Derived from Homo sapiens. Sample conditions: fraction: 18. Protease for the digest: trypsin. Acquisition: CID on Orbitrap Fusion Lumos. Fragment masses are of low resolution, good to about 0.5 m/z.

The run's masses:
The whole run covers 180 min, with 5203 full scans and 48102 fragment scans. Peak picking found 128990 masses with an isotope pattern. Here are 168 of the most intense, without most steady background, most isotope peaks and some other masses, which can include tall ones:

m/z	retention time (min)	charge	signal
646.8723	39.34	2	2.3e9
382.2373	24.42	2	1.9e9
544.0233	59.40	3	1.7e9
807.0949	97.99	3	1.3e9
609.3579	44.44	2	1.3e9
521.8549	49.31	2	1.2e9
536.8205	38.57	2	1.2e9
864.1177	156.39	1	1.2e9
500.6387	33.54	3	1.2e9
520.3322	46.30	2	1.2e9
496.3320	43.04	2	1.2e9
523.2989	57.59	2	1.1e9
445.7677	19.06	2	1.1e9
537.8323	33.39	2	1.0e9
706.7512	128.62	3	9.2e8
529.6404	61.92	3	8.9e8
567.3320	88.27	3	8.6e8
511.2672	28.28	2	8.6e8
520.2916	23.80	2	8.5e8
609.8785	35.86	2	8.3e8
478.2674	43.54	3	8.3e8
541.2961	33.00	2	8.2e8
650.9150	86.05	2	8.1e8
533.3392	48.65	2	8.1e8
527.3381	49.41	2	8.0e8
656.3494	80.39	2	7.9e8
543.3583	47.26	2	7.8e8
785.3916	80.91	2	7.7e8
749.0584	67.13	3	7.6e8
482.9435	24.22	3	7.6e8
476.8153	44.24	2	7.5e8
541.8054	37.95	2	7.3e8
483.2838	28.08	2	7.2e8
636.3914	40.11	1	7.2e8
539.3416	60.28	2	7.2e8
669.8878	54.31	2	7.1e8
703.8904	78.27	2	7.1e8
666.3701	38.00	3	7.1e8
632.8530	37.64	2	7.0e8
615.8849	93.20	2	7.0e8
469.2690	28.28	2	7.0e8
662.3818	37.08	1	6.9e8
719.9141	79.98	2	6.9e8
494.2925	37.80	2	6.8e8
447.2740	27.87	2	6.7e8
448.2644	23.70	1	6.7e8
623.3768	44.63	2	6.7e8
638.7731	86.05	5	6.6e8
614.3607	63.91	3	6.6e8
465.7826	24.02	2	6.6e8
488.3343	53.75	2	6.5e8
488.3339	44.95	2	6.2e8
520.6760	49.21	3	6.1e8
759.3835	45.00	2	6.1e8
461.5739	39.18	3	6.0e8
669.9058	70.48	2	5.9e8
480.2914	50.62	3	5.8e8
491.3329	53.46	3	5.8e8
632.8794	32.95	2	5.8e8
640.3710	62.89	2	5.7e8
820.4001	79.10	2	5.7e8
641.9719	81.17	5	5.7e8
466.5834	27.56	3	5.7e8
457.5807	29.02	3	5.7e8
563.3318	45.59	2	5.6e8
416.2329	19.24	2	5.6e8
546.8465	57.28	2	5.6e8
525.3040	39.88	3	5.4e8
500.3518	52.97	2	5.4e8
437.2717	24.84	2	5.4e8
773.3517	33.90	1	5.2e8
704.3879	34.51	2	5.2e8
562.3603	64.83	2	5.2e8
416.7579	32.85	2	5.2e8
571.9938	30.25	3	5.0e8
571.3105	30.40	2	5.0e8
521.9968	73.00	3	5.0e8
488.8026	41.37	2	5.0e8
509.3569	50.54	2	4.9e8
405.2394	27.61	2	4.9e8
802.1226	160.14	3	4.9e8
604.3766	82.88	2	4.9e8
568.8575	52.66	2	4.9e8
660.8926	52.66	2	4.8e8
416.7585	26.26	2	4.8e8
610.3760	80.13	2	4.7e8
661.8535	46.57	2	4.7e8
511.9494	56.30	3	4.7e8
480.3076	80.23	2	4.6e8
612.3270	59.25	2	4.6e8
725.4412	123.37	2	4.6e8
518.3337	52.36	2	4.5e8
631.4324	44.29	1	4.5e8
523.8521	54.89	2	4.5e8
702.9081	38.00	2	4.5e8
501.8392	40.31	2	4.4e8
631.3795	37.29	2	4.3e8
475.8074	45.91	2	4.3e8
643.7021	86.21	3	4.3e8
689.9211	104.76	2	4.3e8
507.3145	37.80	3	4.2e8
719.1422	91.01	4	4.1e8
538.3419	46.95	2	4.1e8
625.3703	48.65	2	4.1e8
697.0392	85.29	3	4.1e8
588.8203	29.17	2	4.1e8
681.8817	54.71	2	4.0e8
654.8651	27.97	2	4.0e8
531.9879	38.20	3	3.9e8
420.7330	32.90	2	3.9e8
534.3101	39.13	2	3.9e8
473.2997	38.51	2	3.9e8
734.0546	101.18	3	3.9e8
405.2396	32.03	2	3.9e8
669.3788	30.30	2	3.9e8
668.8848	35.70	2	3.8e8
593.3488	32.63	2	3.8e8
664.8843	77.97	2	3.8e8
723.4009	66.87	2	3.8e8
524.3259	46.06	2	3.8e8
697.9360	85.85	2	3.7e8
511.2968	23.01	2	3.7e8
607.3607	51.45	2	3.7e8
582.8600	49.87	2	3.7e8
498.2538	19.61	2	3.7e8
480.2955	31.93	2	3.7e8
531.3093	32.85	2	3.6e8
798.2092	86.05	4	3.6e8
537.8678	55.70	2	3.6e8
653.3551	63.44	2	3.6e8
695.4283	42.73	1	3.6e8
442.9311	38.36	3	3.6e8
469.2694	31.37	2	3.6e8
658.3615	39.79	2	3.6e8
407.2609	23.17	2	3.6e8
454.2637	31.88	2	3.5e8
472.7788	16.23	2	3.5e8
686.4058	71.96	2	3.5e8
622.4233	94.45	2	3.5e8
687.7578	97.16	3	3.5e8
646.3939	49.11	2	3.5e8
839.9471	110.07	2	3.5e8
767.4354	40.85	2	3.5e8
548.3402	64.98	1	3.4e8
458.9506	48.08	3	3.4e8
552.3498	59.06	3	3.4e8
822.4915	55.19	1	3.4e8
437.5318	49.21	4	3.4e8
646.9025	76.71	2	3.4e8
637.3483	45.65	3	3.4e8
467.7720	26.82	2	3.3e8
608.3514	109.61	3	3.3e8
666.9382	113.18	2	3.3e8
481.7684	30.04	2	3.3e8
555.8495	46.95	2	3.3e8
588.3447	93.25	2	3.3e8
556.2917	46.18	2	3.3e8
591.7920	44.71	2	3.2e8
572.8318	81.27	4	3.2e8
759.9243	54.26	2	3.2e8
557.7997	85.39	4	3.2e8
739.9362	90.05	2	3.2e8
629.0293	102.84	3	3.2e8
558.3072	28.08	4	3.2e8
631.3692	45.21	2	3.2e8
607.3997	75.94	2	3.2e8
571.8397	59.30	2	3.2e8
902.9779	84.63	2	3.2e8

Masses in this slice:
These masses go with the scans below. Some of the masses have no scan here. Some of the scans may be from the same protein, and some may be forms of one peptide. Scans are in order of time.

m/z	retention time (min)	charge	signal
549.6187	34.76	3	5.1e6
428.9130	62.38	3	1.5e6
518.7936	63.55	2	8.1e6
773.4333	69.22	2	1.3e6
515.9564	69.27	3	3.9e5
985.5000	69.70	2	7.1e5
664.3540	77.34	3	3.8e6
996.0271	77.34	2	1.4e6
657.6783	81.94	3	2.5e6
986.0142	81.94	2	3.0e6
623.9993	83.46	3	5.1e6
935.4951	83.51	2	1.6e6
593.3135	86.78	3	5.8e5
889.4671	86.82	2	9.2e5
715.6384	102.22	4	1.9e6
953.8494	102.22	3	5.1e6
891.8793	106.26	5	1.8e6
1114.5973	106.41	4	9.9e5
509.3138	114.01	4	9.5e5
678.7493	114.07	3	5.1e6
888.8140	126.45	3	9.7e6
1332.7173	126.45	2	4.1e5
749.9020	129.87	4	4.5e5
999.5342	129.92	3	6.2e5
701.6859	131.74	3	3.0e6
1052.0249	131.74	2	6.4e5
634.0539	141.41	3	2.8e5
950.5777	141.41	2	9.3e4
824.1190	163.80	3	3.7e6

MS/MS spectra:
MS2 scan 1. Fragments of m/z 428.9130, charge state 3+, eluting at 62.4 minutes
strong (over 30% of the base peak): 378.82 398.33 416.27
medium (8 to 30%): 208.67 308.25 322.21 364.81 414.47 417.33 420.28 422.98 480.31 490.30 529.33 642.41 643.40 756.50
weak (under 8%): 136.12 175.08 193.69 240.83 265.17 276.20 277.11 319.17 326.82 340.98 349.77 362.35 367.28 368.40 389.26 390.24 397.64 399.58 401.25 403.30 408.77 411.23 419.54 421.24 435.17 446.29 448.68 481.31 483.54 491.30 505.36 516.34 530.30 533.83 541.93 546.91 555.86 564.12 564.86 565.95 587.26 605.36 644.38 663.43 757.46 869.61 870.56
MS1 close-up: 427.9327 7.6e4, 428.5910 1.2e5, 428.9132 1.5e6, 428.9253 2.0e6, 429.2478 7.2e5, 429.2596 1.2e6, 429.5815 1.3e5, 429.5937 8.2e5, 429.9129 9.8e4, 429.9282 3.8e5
Ranking:
1. [TMT6plex]-RFFDTITR | very high
Protein: Nuclear exosome regulator NRDE2 (NRDE2, Q9H7Z3)
Fragment assignments: 398.33: b4++, 490.30: y4, 422.98: parent-H2O+++, 555.86: b7++, 516.34: b2-NH3, 491.30: y4 isotope, 389.26: y3, 276.20: y2, 175.08: y1, 605.36: y5

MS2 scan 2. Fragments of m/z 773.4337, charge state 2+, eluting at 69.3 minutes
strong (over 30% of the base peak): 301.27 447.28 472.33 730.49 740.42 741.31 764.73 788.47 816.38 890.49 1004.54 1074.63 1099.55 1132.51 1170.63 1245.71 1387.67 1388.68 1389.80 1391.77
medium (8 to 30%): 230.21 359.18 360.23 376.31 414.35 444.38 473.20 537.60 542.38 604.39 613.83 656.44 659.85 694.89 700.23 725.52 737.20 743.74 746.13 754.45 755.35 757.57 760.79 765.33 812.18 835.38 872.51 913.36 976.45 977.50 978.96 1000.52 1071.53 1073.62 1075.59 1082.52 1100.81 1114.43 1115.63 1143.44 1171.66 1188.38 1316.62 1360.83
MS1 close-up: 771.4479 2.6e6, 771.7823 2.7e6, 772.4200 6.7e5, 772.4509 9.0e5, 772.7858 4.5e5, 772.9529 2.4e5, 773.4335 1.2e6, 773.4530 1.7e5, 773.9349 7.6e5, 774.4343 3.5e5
Ranking:
1. [TMT6plex]-ALQNC[Carbamidomethyl]PWAK[TMT6plex] | very high
Protein: Nuclear exosome regulator NRDE2 (NRDE2, Q9H7Z3)
Fragment assignments: 764.73: parent-H2O++, 730.49: y4, 816.38: b5, 1004.54: y6, 890.49: y5, 1245.71: y8, 1099.55: b7, 1170.63: b8, 447.28: y2, 1132.51: y7, 301.27: b1, 359.18: y1-NH3, 542.38: b3, 376.31: y1, 656.44: b4, 414.35: b2, 872.51: y5-H2O, 913.36: b6, 1082.52: b7-NH3, 360.23: y1-NH3 isotope, 1171.66: b8 isotope

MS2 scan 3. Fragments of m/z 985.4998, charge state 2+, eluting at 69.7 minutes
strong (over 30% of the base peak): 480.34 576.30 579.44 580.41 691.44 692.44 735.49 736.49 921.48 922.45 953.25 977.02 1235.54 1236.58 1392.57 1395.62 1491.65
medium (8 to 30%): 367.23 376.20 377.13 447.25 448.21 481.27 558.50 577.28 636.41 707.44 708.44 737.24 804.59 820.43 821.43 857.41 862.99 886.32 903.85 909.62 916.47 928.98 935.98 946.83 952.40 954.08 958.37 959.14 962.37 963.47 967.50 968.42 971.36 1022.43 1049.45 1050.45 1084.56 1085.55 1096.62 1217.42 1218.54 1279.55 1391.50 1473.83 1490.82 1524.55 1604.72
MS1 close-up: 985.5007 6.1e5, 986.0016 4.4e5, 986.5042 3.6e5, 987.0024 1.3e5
Ranking:
1. [TMT6plex]-HLVGVC[Trioxidation]YTEDEAK[TMT6plex] | high
Protein: Cytochrome c1, heme protein, mitochondrial (CYC1, P08574)
Fragment assignments: 735.49: b5, 579.44: b3, 480.34: b2, 736.49: b5 isotope, 921.48: y6, 1235.54: y8, 576.30: y3, 691.44: y4, 636.41: b4, 820.43: y5, 1084.56: y7, 1490.82: y11, 376.20: y1, 1085.55: y7 isotope, 1391.50: y10, 1049.45: b7, 447.25: y2, 1218.54: y8-NH3, 1279.55: b9, 707.44: a5, 367.23: b1, 577.28: y3 isotope, 481.27: b2 isotope

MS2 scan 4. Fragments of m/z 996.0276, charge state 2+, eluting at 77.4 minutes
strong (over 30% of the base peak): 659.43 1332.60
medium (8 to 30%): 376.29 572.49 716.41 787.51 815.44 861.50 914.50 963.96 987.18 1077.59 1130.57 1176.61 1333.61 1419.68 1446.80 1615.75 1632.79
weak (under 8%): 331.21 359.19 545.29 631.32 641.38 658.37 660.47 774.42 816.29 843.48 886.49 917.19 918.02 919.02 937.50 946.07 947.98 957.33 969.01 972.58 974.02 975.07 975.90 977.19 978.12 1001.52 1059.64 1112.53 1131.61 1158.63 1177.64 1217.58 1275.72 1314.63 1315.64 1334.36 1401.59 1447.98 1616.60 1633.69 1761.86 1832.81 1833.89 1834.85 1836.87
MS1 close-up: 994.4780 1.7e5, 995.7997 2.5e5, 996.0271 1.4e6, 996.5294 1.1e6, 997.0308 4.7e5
Ranking:
1. [TMT6plex]-EWNGVVSESDSPVK[TMT6plex] | very high
Protein: DNA ligase 1 (LIG1, P18858)
Fragment assignments: 1332.60: b10 or y11, 659.43: y4, 815.44: b5, 914.50: b6, 1176.61: y9, 1077.59: y8, 861.50: y6, 987.18: parent-H2O++, 1130.57: b8, 376.29: y1, 572.49: y3, 716.41: b4, 1615.75: b13, 787.51: a5, 1419.68: b11, 1446.80: y12, 1632.79: y13, 660.47: y4 isotope, 545.29: b2, 359.19: b1, 1112.53: b8-H2O, 972.58: y7-H2O, 1217.58: b9, 816.29: b5 isotope, 1275.72: y10, 774.42: y5, 843.48: y6-H2O, 631.32: a3, 1001.52: b7, 1177.64: y9 isotope, 1158.63: y9-H2O, 1447.98: y12 isotope, 1633.69: y13 isotope, 1616.60: b13 isotope, 1401.59: b11-H2O, 1131.61: b8 isotope, 1059.64: y8-H2O, 331.21: a1, 886.49: a6

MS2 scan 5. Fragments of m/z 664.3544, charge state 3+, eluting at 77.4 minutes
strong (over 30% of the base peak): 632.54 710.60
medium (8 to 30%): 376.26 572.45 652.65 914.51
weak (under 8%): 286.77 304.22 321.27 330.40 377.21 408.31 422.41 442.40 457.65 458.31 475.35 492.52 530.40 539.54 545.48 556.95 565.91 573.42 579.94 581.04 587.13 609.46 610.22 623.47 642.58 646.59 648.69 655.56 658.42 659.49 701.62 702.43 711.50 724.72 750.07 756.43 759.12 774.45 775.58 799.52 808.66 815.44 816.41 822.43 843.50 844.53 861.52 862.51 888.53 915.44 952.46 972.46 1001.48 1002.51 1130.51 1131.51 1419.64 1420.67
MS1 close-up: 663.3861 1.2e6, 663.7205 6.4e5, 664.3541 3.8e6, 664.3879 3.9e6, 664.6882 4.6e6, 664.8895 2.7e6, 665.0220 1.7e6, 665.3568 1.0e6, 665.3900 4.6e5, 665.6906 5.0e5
Same neutral mass as scan 4, in a different charge state and at about the same time. Recurring here: that scan's b6, b7, b11, y1, y3, y4, y5 and y6.
Ranking:
1. [TMT6plex]-EWNGVVSESDSPVK[TMT6plex] | very high
Protein: DNA ligase 1 (LIG1, P18858)
Fragment assignments: 710.60: b11++, 572.45: y3, 914.51: b6, 376.26: y1, 815.44: b5, 556.95: b8-H2O++, 915.44: b6 isotope, 609.46: b9++, 573.42: y3 isotope, 286.77: y3++, 458.31: y2-NH3, 774.45: y5, 816.41: b5 isotope, 539.54: y8++, 659.49: y4, 843.50: y6-H2O, 475.35: y2, 861.52: y6, 530.40: y8-H2O++, 799.52: b13-H2O++, 565.91: b8++, 579.94: y9-H2O++, 756.43: y5-H2O, 377.21: y1 isotope, 1001.48: b7, 1002.51: b7 isotope, 844.53: y6-H2O isotope, 1420.67: b11 isotope, 775.58: y5 isotope, 1419.64: b11, 862.51: y6 isotope

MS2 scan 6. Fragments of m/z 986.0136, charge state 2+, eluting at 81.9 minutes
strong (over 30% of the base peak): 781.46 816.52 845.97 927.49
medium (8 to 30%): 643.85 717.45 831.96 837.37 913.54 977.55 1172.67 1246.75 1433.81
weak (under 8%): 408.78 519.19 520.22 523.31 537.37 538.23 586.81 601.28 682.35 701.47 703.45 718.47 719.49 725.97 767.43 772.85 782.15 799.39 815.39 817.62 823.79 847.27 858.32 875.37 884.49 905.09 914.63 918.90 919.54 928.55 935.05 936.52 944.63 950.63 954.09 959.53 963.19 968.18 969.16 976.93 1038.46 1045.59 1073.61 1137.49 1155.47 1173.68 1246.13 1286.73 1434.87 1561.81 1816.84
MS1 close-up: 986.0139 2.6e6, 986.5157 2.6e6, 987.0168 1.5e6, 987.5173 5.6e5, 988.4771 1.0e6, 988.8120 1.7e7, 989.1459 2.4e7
Ranking:
1. [TMT6plex]-NK[TMT6plex]DQEVNFQEYV | very high
Protein: Protein S100-A6 (S100A6, P06703)
Fragment assignments: 845.97: b10++, 927.49: b11++ or b4-NH3, 781.46: b9++, 816.52: b3, 717.45: b8++, 1172.67: b6, 643.85: b7++, 1433.81: b8, 1073.61: b5, 1286.73: b7, 1155.47: y9, 586.81: b6++, 976.93: parent-H2O++, 817.62: b3 isotope, 1173.68: b6 isotope, 944.63: b4, 701.47: b2, 1561.81: b9, 1137.49: y9-H2O, 1434.87: b8 isotope

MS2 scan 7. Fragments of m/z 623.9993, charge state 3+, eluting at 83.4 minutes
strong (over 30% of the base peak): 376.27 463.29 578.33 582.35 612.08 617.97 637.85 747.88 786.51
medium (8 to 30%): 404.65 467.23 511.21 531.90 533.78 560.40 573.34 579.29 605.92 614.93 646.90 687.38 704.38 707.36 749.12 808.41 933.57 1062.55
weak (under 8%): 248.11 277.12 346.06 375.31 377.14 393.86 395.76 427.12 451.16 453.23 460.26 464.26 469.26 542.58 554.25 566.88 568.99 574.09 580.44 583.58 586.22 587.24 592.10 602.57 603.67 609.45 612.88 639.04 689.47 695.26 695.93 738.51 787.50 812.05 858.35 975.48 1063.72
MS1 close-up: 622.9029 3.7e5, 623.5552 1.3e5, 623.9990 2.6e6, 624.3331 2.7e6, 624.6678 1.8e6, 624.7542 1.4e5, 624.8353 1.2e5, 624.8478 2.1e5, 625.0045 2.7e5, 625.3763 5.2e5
Ranking:
1. [TMT6plex]-QLSEVFETEDSK[TMT6plex] | very high
Protein: Cell division cycle-associated protein 3 (CDCA3, Q99618)
Fragment assignments: 747.88: b11++, 578.33: y3, 637.85: b9-H2O++, 376.27: y1, 582.35: b8++, 786.51: b5, 463.29: y2, 617.97: parent-H2O+++, 646.90: b9++, 573.34: b8-H2O++, 531.90: b7++, 704.38: b10++, 933.57: b6, 1062.55: b7, 560.40: y3-H2O, 707.36: y4, 467.23: b6++, 687.38: b4, 579.29: y3 isotope, 808.41: y5, 533.78: y7-H2O++, 404.65: y5++, 469.26: y6++, 377.14: y1 isotope, 787.50: b5 isotope, 464.26: y2 isotope, 1063.72: b7 isotope

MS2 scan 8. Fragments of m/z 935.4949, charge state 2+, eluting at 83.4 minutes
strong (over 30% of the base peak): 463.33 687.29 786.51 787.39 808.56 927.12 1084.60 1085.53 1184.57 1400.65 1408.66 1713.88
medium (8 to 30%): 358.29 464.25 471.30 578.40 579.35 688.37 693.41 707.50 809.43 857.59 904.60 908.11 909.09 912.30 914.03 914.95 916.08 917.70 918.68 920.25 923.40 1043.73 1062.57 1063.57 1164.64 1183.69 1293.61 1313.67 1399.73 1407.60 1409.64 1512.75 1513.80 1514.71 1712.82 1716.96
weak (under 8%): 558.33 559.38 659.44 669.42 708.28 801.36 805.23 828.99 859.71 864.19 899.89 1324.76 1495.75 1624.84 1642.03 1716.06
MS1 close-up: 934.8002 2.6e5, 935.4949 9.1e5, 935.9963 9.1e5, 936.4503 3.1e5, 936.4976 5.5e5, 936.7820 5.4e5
The same neutral mass as scan 7, at another charge and at about the same time. Shared peaks include that scan's b4, b5, b7, y2, y3, y4 and y5.
Ranking:
1. [TMT6plex]-QLSEVFETEDSK[TMT6plex] | very high
Protein: Cell division cycle-associated protein 3 (CDCA3, Q99618)
Fragment assignments: 463.33: y2, 786.51: b5, 808.56: y5, 1084.60: y7, 687.29: b4, 464.25: y2 isotope, 358.29: b1, 471.30: b2, 809.43: y5 isotope, 578.40: y3, 1183.69: y8, 1062.57: b7, 1407.60: b10, 707.50: y4, 1399.73: y10, 1512.75: y11, 669.42: b4-H2O, 659.44: a4, 558.33: b3, 1495.75: y11-NH3

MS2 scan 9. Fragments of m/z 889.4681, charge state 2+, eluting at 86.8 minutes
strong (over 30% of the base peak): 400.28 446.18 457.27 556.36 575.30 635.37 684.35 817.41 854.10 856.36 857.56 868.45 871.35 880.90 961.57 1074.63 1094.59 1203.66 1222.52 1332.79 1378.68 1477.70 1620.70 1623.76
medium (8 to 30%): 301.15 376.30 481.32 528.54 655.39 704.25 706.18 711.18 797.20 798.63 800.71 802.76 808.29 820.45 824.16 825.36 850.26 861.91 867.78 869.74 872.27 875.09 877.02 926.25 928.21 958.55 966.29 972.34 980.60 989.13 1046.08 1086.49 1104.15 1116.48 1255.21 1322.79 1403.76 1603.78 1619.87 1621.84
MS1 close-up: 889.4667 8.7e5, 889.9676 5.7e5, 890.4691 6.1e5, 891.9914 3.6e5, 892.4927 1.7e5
Ranking:
1. [TMT6plex]-AVGVQNYLEEAAER | very high
Protein: tRNA pseudouridine synthase-like 1 (PUSL1, Q8N0Z8)
Fragment assignments: 1378.68: y12, 1477.70: y13, 1203.66: b9, 961.57: b7, 1222.52: y10, 1332.79: b10, 880.90: parent-H2O++, 684.35: b5, 1094.59: y9, 400.28: b2, 446.18: y4, 575.30: y5, 556.36: b4, 457.27: b3, 1074.63: b8, 817.41: y7, 980.60: y8, 301.15: b1, 798.63: b6, 704.25: y6, 1603.78: b13, 1403.76: b11

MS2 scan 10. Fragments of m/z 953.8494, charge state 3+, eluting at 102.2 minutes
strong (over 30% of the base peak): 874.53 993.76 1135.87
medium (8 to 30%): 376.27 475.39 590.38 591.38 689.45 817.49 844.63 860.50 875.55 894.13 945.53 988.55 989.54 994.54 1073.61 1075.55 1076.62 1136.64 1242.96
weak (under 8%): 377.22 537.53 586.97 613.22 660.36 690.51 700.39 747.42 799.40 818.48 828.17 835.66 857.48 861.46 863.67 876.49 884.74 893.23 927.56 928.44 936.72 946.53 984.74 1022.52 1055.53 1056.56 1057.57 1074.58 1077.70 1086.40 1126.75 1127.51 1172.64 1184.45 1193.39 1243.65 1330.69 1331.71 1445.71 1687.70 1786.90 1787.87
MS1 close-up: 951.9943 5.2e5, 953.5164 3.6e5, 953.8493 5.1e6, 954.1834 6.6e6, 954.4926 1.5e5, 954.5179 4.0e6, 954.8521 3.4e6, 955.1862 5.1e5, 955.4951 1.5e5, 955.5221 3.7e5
Ranking:
1. [TMT6plex]-TTDLSIQSPSADLEVQAGQVDVK[TMT6plex] | very high
Protein: Protein AHNAK2 (AHNAK2, Q8IVF2)
Fragment assignments: 993.76: b17++, 1135.87: b20++, 874.53: y6, 590.38: y3, 988.55: b7, 1242.96: b22++, 1075.55: b8, 875.55: y6 isotope, 689.45: y4, 376.27: y1, 860.50: b6, 894.13: b15++, 989.54: b7 isotope, 1073.61: y8, 1076.62: b8 isotope, 844.63: y14++ or b14++, 475.39: y2, 817.49: y5, 591.38: y3 isotope, 945.53: y7, 1074.58: y8 isotope, 747.42: b5, 660.36: b4, 861.46: b6 isotope, 946.53: y7 isotope, 690.51: y4 isotope, 1787.87: b15 isotope, 1056.56: y8-NH3, 1055.53: y8-H2O, 1330.69: b11, 1786.90: b15, 1126.75: b20-H2O++, 893.23: y15++, 857.48: y6-NH3, 537.53: y8++, 936.72: y16++, 1331.71: b11 isotope, 377.22: y1 isotope, 818.48: y5 isotope, 1445.71: b12, 799.40: y5-H2O

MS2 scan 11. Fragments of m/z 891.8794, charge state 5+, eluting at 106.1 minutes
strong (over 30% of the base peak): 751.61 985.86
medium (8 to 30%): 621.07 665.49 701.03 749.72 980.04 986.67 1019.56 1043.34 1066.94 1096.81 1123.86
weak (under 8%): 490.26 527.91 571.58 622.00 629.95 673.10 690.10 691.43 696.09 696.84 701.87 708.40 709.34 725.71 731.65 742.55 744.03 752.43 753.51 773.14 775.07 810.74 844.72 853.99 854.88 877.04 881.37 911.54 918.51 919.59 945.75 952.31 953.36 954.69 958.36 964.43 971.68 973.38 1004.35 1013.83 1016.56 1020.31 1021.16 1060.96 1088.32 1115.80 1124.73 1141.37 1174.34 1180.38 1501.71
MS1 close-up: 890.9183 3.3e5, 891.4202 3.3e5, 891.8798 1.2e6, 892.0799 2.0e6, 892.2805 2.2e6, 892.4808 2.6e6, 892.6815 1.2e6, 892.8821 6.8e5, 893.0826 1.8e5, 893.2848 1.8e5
Ranking:
1. [TMT6plex]-IFPPETSASVAATPPPSTASAPAAVNSSASADK[TMT6plex]PLSNMK[TMT6plex] | high
Protein: Poly [ADP-ribose] polymerase 1 (PARP1, P09874)
Fragment assignments: 985.86: y26+++, 751.61: b13++, 1019.56: y27+++, 1123.86: y18++, 621.07: y3 or b10-H2O++, 665.49: b11++, 701.03: b12++, 1043.34: y28+++, 1066.94: y29+++, 1096.81: b21-H2O++, 954.69: y14++, 775.07: y10++, 696.09: y8++, 918.51: y6, 1501.71: b13, 691.43: y4-NH3, 919.59: y6 isotope, 708.40: y4

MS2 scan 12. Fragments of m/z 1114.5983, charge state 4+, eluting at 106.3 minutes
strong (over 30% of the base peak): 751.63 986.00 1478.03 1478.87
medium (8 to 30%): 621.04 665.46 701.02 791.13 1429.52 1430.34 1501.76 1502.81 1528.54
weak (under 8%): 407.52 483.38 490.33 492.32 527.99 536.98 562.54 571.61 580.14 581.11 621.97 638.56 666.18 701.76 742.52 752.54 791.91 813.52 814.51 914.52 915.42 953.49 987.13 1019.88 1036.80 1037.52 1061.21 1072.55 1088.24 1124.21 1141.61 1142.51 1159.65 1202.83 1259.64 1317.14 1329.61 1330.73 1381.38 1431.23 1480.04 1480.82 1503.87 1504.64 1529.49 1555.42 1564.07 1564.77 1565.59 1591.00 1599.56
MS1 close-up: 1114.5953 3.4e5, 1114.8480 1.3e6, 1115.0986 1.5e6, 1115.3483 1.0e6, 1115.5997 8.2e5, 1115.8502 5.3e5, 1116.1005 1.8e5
Same neutral mass as scan 11, at another charge and at about the same time. Shared peaks include that scan's b11++, b12++, b13, b13++ and y26+++.
Ranking:
1. [TMT6plex]-IFPPETSASVAATPPPSTASAPAAVNSSASADK[TMT6plex]PLSNMK[TMT6plex] | high
Protein: Poly [ADP-ribose] polymerase 1 (PARP1, P09874)
Fragment assignments: 986.00: y26+++, 1478.03: y26++, 751.63: b13++, 1429.52: y25++, 701.02: b12++, 621.04: y3 or b10-H2O++, 665.46: b11++, 791.13: b14-H2O++, 1501.76: b13, 1528.54: y27++, 1502.81: b13 isotope, 490.33: b2, 638.56: y7++, 914.52: b6, 1564.07: y28++, 1072.55: b8, 1330.73: b11 isotope, 1329.61: b11, 813.52: b5, 915.42: b6 isotope

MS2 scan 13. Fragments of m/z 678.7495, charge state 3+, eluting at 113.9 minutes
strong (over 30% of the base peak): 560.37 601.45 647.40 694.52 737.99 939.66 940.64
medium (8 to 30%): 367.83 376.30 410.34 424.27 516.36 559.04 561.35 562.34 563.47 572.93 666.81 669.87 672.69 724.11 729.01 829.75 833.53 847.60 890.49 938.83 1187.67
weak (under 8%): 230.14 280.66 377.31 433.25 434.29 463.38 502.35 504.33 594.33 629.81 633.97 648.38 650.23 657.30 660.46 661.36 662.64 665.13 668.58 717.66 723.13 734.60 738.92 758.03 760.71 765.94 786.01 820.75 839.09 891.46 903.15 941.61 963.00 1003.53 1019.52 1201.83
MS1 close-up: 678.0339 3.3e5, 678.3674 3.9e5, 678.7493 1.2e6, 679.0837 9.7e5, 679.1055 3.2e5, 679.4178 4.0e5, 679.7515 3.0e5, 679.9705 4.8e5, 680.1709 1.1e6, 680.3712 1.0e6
Ranking:
1. [TMT6plex]-FK[TMT6plex]IPSLGWSPSK[TMT6plex] | very high
Protein: Protein AHNAK2 (AHNAK2, Q8IVF2)
Fragment assignments: 737.99: b9++, 560.37: y3, 601.45: b7++, 647.40: y4, 694.52: b8++, 424.27: b3++, 572.93: b6++, 890.49: y6, 516.36: b5++, 672.69: parent-H2O+++, 1187.67: y9, 729.01: b9-H2O++, 829.75: y11++, 833.53: y5, 561.35: y3 isotope, 847.60: b3, 376.30: y1, 367.83: b2++, 648.38: y4 isotope, 463.38: y2, 502.35: y7++, 1003.53: y7, 734.60: b2, 594.33: y9++, 280.66: y3++, 1201.83: b7, 891.46: y6 isotope

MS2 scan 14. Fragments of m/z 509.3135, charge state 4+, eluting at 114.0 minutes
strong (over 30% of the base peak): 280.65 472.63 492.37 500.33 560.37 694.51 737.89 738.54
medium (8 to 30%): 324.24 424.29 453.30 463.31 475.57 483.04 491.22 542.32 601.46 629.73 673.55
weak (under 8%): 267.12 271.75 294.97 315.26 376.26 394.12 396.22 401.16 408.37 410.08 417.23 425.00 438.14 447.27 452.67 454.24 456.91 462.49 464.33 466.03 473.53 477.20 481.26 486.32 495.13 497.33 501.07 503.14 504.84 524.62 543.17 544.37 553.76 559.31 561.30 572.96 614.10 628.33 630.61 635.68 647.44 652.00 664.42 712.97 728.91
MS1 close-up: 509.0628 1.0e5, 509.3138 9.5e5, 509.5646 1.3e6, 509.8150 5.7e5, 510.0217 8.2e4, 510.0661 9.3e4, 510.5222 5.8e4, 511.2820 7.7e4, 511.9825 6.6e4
The same neutral mass as scan 13, at another charge and at about the same time. Recurring here: scan 13's b7++, b8++, b9++, y1, y2, y3, y3++ and y4.
Ranking:
1. [TMT6plex]-FK[TMT6plex]IPSLGWSPSK[TMT6plex] | very high
Protein: Protein AHNAK2 (AHNAK2, Q8IVF2)
Fragment assignments: 737.89: b9++, 280.65: y3++, 694.51: b8++, 560.37: y3, 463.31: y2, 324.24: y4++, 424.29: b3++, 601.46: b7++, 542.32: y3-H2O, 376.26: y1, 561.30: y3 isotope, 647.44: y4, 572.96: b6++, 464.33: y2 isotope, 543.17: y3-H2O isotope

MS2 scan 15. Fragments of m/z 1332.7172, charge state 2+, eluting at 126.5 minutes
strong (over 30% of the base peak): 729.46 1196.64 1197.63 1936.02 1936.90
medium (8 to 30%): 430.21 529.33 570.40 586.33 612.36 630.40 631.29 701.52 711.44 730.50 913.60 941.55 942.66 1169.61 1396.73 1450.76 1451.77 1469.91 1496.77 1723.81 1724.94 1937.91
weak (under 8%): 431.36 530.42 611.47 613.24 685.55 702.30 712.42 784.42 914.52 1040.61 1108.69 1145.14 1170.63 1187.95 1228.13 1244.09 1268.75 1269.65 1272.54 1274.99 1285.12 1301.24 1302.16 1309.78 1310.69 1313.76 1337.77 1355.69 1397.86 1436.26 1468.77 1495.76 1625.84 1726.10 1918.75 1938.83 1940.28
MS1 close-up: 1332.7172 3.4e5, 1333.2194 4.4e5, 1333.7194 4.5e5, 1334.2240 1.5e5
Ranking:
1. [TMT6plex]-AEVTVPDVEVSLPSVEVDVQAPR | very high
Protein: Protein AHNAK2 (AHNAK2, Q8IVF2)
Fragment assignments: 1936.02: y18, 1196.64: y11, 729.46: b5, 1197.63: y11 isotope, 711.44: b5-H2O, 630.40: b4, 941.55: b7, 730.50: b5 isotope, 570.40: y5, 612.36: b4-H2O, 701.52: a5, 1451.77: b12-NH3, 1723.81: y16, 1396.73: y13, 430.21: b2, 1169.61: b9, 529.33: b3, 631.29: b4 isotope, 1450.76: b12-H2O, 942.66: b7 isotope, 913.60: y8 or a7, 685.55: y6, 1468.77: b12, 1397.86: y13 isotope, 1040.61: b8, 613.24: b4-H2O isotope, 1170.63: b9 isotope, 1495.76: y14, 784.42: y7, 1309.78: y12, 1268.75: b10, 1269.65: b10 isotope, 1337.77: b11-H2O, 1355.69: b11, 431.36: b2 isotope

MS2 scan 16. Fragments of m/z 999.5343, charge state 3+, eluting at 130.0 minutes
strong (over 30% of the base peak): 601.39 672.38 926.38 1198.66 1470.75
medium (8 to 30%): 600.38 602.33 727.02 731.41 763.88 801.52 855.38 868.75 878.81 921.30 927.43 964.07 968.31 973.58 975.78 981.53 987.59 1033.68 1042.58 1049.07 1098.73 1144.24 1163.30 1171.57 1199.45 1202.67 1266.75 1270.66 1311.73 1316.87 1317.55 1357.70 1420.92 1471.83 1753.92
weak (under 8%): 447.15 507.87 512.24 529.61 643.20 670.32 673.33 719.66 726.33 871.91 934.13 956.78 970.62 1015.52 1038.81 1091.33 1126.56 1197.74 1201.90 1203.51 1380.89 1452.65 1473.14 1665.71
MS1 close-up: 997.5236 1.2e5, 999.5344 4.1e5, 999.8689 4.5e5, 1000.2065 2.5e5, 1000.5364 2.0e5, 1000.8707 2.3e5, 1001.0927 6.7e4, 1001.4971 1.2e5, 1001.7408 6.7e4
Ranking:
1. [TMT6plex]-AEVMAPDVEVSLPSVEVDVEAPGAK[TMT6plex] | very high
Protein: Protein AHNAK2 (AHNAK2, Q8IVF2)
Fragment assignments: 601.39: y4, 1470.75: b12, 1198.66: b21++, 672.38: y5, 1471.83: b12 isotope, 602.33: y4 isotope, 731.41: b5, 1163.30: b20++, 801.52: y6, 1270.66: b10, 1266.75: b23-H2O++, 1098.73: b19++, 1042.58: b8, 1753.92: b15, 763.88: y13++, 1049.07: b18++, 1171.57: b9, 1357.70: b11, 868.75: b15-H2O++, 727.02: b12-H2O++, 1015.52: y8, 673.33: y5 isotope

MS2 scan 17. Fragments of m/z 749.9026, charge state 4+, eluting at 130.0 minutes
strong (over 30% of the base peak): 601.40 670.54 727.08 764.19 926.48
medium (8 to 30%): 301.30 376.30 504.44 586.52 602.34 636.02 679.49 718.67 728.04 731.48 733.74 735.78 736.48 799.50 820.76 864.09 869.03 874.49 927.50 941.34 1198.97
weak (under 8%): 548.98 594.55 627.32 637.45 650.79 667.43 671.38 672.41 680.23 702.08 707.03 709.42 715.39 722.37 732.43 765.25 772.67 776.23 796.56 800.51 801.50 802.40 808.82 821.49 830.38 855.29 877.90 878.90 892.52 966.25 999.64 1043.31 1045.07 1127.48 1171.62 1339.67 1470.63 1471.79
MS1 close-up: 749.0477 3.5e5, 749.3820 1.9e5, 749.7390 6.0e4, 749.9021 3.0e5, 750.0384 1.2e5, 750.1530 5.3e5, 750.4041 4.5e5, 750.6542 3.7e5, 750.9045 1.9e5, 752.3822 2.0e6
Same neutral mass as scan 16, in a different charge state and at about the same time. Recurring here: scan 16's b5, b9, b21++, y4, y5, y6 and y13++.
Ranking:
1. [TMT6plex]-AEVMAPDVEVSLPSVEVDVEAPGAK[TMT6plex] | very high
Protein: Protein AHNAK2 (AHNAK2, Q8IVF2)
Fragment assignments: 727.08: b12-H2O++, 764.19: y13++, 601.40: y4, 864.09: y15++, 679.49: b11++, 636.02: b10++, 731.48: b5, 820.76: y14++, 735.78: b12++, 301.30: b1, 586.52: b9++, 376.30: y1, 504.44: y3, 1198.97: b21++, 602.34: y4 isotope, 732.43: b5 isotope, 672.41: y5, 801.50: y6, 1171.62: b9, 715.39: y12++

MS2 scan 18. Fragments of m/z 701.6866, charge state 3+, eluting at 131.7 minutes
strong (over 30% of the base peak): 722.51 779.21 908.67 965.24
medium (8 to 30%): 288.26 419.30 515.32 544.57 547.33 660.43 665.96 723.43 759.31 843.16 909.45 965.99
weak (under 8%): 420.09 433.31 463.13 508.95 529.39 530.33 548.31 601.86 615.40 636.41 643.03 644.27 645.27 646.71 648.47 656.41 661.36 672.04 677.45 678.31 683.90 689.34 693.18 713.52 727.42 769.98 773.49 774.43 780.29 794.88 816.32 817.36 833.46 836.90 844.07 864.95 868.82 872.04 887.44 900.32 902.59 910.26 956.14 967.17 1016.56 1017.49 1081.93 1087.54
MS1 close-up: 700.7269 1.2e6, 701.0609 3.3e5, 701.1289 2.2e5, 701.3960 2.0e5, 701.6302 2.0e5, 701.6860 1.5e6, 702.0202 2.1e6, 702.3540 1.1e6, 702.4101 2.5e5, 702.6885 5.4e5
Ranking:
1. [TMT6plex]-GDLPDC[Carbamidomethyl]EADQLLQMIR | very high
Protein: Ataxin-3 (ATXN3, P54252)
Fragment assignments: 908.67: b14++, 965.24: b15++, 722.51: b11++, 779.21: b12++, 547.33: y4, 660.43: y5, 843.16: b13++, 419.30: y3, 665.96: b10++, 544.57: y9++ or b8++, 515.32: b3, 288.26: y2, 548.31: y4 isotope, 601.86: b9++, 661.36: y5 isotope, 727.42: b5, 773.49: y6, 887.44: b6, 794.88: y13++

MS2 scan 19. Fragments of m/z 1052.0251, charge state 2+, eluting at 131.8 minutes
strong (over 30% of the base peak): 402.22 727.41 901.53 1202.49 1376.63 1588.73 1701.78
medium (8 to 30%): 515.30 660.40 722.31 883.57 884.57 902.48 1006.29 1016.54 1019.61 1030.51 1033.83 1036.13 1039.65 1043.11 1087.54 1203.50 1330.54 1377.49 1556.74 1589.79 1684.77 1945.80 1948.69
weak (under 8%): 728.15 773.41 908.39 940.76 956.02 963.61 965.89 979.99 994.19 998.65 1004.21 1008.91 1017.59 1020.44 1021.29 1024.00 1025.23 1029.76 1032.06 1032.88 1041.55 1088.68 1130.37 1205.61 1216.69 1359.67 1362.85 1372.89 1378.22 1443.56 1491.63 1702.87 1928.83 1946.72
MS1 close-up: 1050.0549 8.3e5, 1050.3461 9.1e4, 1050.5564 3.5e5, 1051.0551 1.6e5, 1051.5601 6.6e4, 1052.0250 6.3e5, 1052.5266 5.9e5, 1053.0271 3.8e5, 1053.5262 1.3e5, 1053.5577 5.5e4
The same neutral mass as scan 18, at another charge and at about the same time. Recurring here: scan 18's b3, b5, y5 and y6.
Ranking:
1. [TMT6plex]-GDLPDC[Carbamidomethyl]EADQLLQMIR | very high
Protein: Ataxin-3 (ATXN3, P54252)
Fragment assignments: 901.53: y7, 1202.49: b9, 1588.73: y13, 1376.63: y11, 727.41: b5, 402.22: b2, 1701.78: y14, 1016.54: y8 or b7, 515.30: b3, 1087.54: y9, 1377.49: y11 isotope, 1043.11: parent-H2O++, 1330.54: b10, 1556.74: b12, 1203.50: b9 isotope, 902.48: y7 isotope, 1589.79: y13 isotope, 1684.77: b13, 883.57: y7-H2O, 660.40: y5, 1359.67: y11-NH3, 1928.83: b15, 773.41: y6, 1702.87: y14 isotope, 1443.56: b11, 1491.63: y12, 1216.69: y10, 998.65: y8-H2O, 1088.68: y9 isotope

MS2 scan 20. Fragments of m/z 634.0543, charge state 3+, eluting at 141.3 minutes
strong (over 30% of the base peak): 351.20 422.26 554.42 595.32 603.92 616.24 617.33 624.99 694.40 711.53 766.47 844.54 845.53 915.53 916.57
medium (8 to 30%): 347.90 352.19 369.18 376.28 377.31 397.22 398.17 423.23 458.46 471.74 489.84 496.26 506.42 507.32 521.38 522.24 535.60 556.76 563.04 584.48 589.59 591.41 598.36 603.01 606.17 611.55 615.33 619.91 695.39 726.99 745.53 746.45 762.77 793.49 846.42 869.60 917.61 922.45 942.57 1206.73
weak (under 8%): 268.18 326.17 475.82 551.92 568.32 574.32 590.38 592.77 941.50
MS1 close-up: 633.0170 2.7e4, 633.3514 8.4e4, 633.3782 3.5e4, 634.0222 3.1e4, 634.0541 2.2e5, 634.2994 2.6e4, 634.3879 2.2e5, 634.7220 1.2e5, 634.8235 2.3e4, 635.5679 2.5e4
Ranking:
1. [TMT6plex]-GVVLLPGIEVPDLPPR | high
Protein: Cyanocobalamin reductase / alkylcobalamin dealkylase (MMACHC, Q9Y4U1)
Fragment assignments: 603.92: b10++, 694.40: y6, 711.53: b5, 595.32: y11++, 351.20: y3-H2O, 554.42: b9++, 766.47: b13++, 369.18: y3, 489.84: b8++, 397.22: y7++, 922.45: y8, 598.36: b4, 1206.73: b10, 793.49: y7, 347.90: y6++, 695.39: y6 isotope

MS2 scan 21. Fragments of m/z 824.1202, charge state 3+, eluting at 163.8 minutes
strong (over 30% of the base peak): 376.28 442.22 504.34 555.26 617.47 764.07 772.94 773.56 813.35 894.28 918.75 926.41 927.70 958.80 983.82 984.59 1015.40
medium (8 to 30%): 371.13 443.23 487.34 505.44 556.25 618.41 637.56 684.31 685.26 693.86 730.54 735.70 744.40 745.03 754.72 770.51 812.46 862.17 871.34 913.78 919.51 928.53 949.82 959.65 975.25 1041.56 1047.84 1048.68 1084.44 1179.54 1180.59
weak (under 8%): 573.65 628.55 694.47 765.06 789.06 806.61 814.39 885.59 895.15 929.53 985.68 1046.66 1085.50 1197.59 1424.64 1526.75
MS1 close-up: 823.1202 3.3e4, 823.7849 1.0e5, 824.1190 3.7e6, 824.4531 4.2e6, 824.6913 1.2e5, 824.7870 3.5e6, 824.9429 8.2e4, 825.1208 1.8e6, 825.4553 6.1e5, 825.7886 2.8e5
Ranking:
1. [TMT6plex]-ALAQVFC[Carbamidomethyl]EESGLSPLLQK[TMT6plex] with a sodium ion in place of a proton (+21.982 Da) (unlocalised) | low
Protein: Sec1 family domain-containing protein 2 (SCFD2, Q8WU76), if the peptide is right
Fragment assignments: 927.70: b15++, 504.34: y2, 617.47: y3, 983.82: b16++, 376.28: y1, 918.75: b15-H2O++, 813.35: b13-H2O++, 505.44: y2 isotope, 618.41: y3 isotope, 975.25: b16-H2O++, 862.17: b14-H2O++, 730.54: y4, 487.34: y2-NH3, 693.86: b10++, 694.47: b5-H2O, 806.61: y12++

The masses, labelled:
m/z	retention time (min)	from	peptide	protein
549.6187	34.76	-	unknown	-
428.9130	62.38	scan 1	[TMT6plex]-RFFDTITR	NRDE2
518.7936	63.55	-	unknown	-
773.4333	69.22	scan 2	[TMT6plex]-ALQNC[Carbamidomethyl]PWAK[TMT6plex]	NRDE2
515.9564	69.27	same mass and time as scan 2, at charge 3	[TMT6plex]-ALQNC[Carbamidomethyl]PWAK[TMT6plex]	NRDE2
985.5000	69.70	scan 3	[TMT6plex]-HLVGVC[Trioxidation]YTEDEAK[TMT6plex]	CYC1
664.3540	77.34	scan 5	[TMT6plex]-EWNGVVSESDSPVK[TMT6plex]	LIG1
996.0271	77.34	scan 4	[TMT6plex]-EWNGVVSESDSPVK[TMT6plex]	LIG1
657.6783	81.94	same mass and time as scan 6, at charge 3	[TMT6plex]-NK[TMT6plex]DQEVNFQEYV	S100A6
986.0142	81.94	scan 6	[TMT6plex]-NK[TMT6plex]DQEVNFQEYV	S100A6
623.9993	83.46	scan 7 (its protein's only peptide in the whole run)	[TMT6plex]-QLSEVFETEDSK[TMT6plex]	CDCA3 (rests on one peptide)
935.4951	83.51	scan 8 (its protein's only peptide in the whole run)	[TMT6plex]-QLSEVFETEDSK[TMT6plex]	CDCA3 (rests on one peptide)
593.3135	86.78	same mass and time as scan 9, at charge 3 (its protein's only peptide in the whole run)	[TMT6plex]-AVGVQNYLEEAAER	PUSL1 (rests on one peptide)
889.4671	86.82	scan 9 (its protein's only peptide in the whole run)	[TMT6plex]-AVGVQNYLEEAAER	PUSL1 (rests on one peptide)
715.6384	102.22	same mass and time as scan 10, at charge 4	[TMT6plex]-TTDLSIQSPSADLEVQAGQVDVK[TMT6plex]	AHNAK2
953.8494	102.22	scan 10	[TMT6plex]-TTDLSIQSPSADLEVQAGQVDVK[TMT6plex]	AHNAK2
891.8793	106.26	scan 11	[TMT6plex]-IFPPETSASVAATPPPSTASAPAAVNSSASADK[TMT6plex]PLSNMK[TMT6plex]	PARP1
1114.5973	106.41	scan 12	[TMT6plex]-IFPPETSASVAATPPPSTASAPAAVNSSASADK[TMT6plex]PLSNMK[TMT6plex]	PARP1
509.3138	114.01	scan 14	[TMT6plex]-FK[TMT6plex]IPSLGWSPSK[TMT6plex]	AHNAK2
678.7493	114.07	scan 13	[TMT6plex]-FK[TMT6plex]IPSLGWSPSK[TMT6plex]	AHNAK2
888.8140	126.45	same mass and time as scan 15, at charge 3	[TMT6plex]-AEVTVPDVEVSLPSVEVDVQAPR	AHNAK2
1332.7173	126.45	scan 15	[TMT6plex]-AEVTVPDVEVSLPSVEVDVQAPR	AHNAK2
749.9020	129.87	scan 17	[TMT6plex]-AEVMAPDVEVSLPSVEVDVEAPGAK[TMT6plex]	AHNAK2
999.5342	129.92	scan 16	[TMT6plex]-AEVMAPDVEVSLPSVEVDVEAPGAK[TMT6plex]	AHNAK2
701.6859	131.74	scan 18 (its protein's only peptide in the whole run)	[TMT6plex]-GDLPDC[Carbamidomethyl]EADQLLQMIR	ATXN3 (rests on one peptide)
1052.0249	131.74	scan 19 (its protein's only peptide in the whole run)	[TMT6plex]-GDLPDC[Carbamidomethyl]EADQLLQMIR	ATXN3 (rests on one peptide)
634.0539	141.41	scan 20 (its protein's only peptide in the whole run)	[TMT6plex]-GVVLLPGIEVPDLPPR	MMACHC (rests on one peptide)
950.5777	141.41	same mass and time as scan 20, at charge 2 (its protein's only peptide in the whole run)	[TMT6plex]-GVVLLPGIEVPDLPPR	MMACHC (rests on one peptide)
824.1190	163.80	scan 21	[TMT6plex]-ALAQVFC[Carbamidomethyl]EESGLSPLLQK[TMT6plex] plus a sodium ion in place of a proton (+21.982 Da), site not determined (only a guess)	SCFD2, if the peptide is right

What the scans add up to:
- Scans 1 and 2: 2 peptides of Nuclear exosome regulator NRDE2 (NRDE2, Q9H7Z3). These scans cover residues 1019-1026 and 1115-1123 of its 1164 residues.
- Scans 10, 13, 14, 15, 16 and 17: 4 peptides of Protein AHNAK2 (AHNAK2, Q8IVF2). These scans cover residues 585-596, 1775-1799, 3425-3447 and 4178-4200 of its 5795 residues.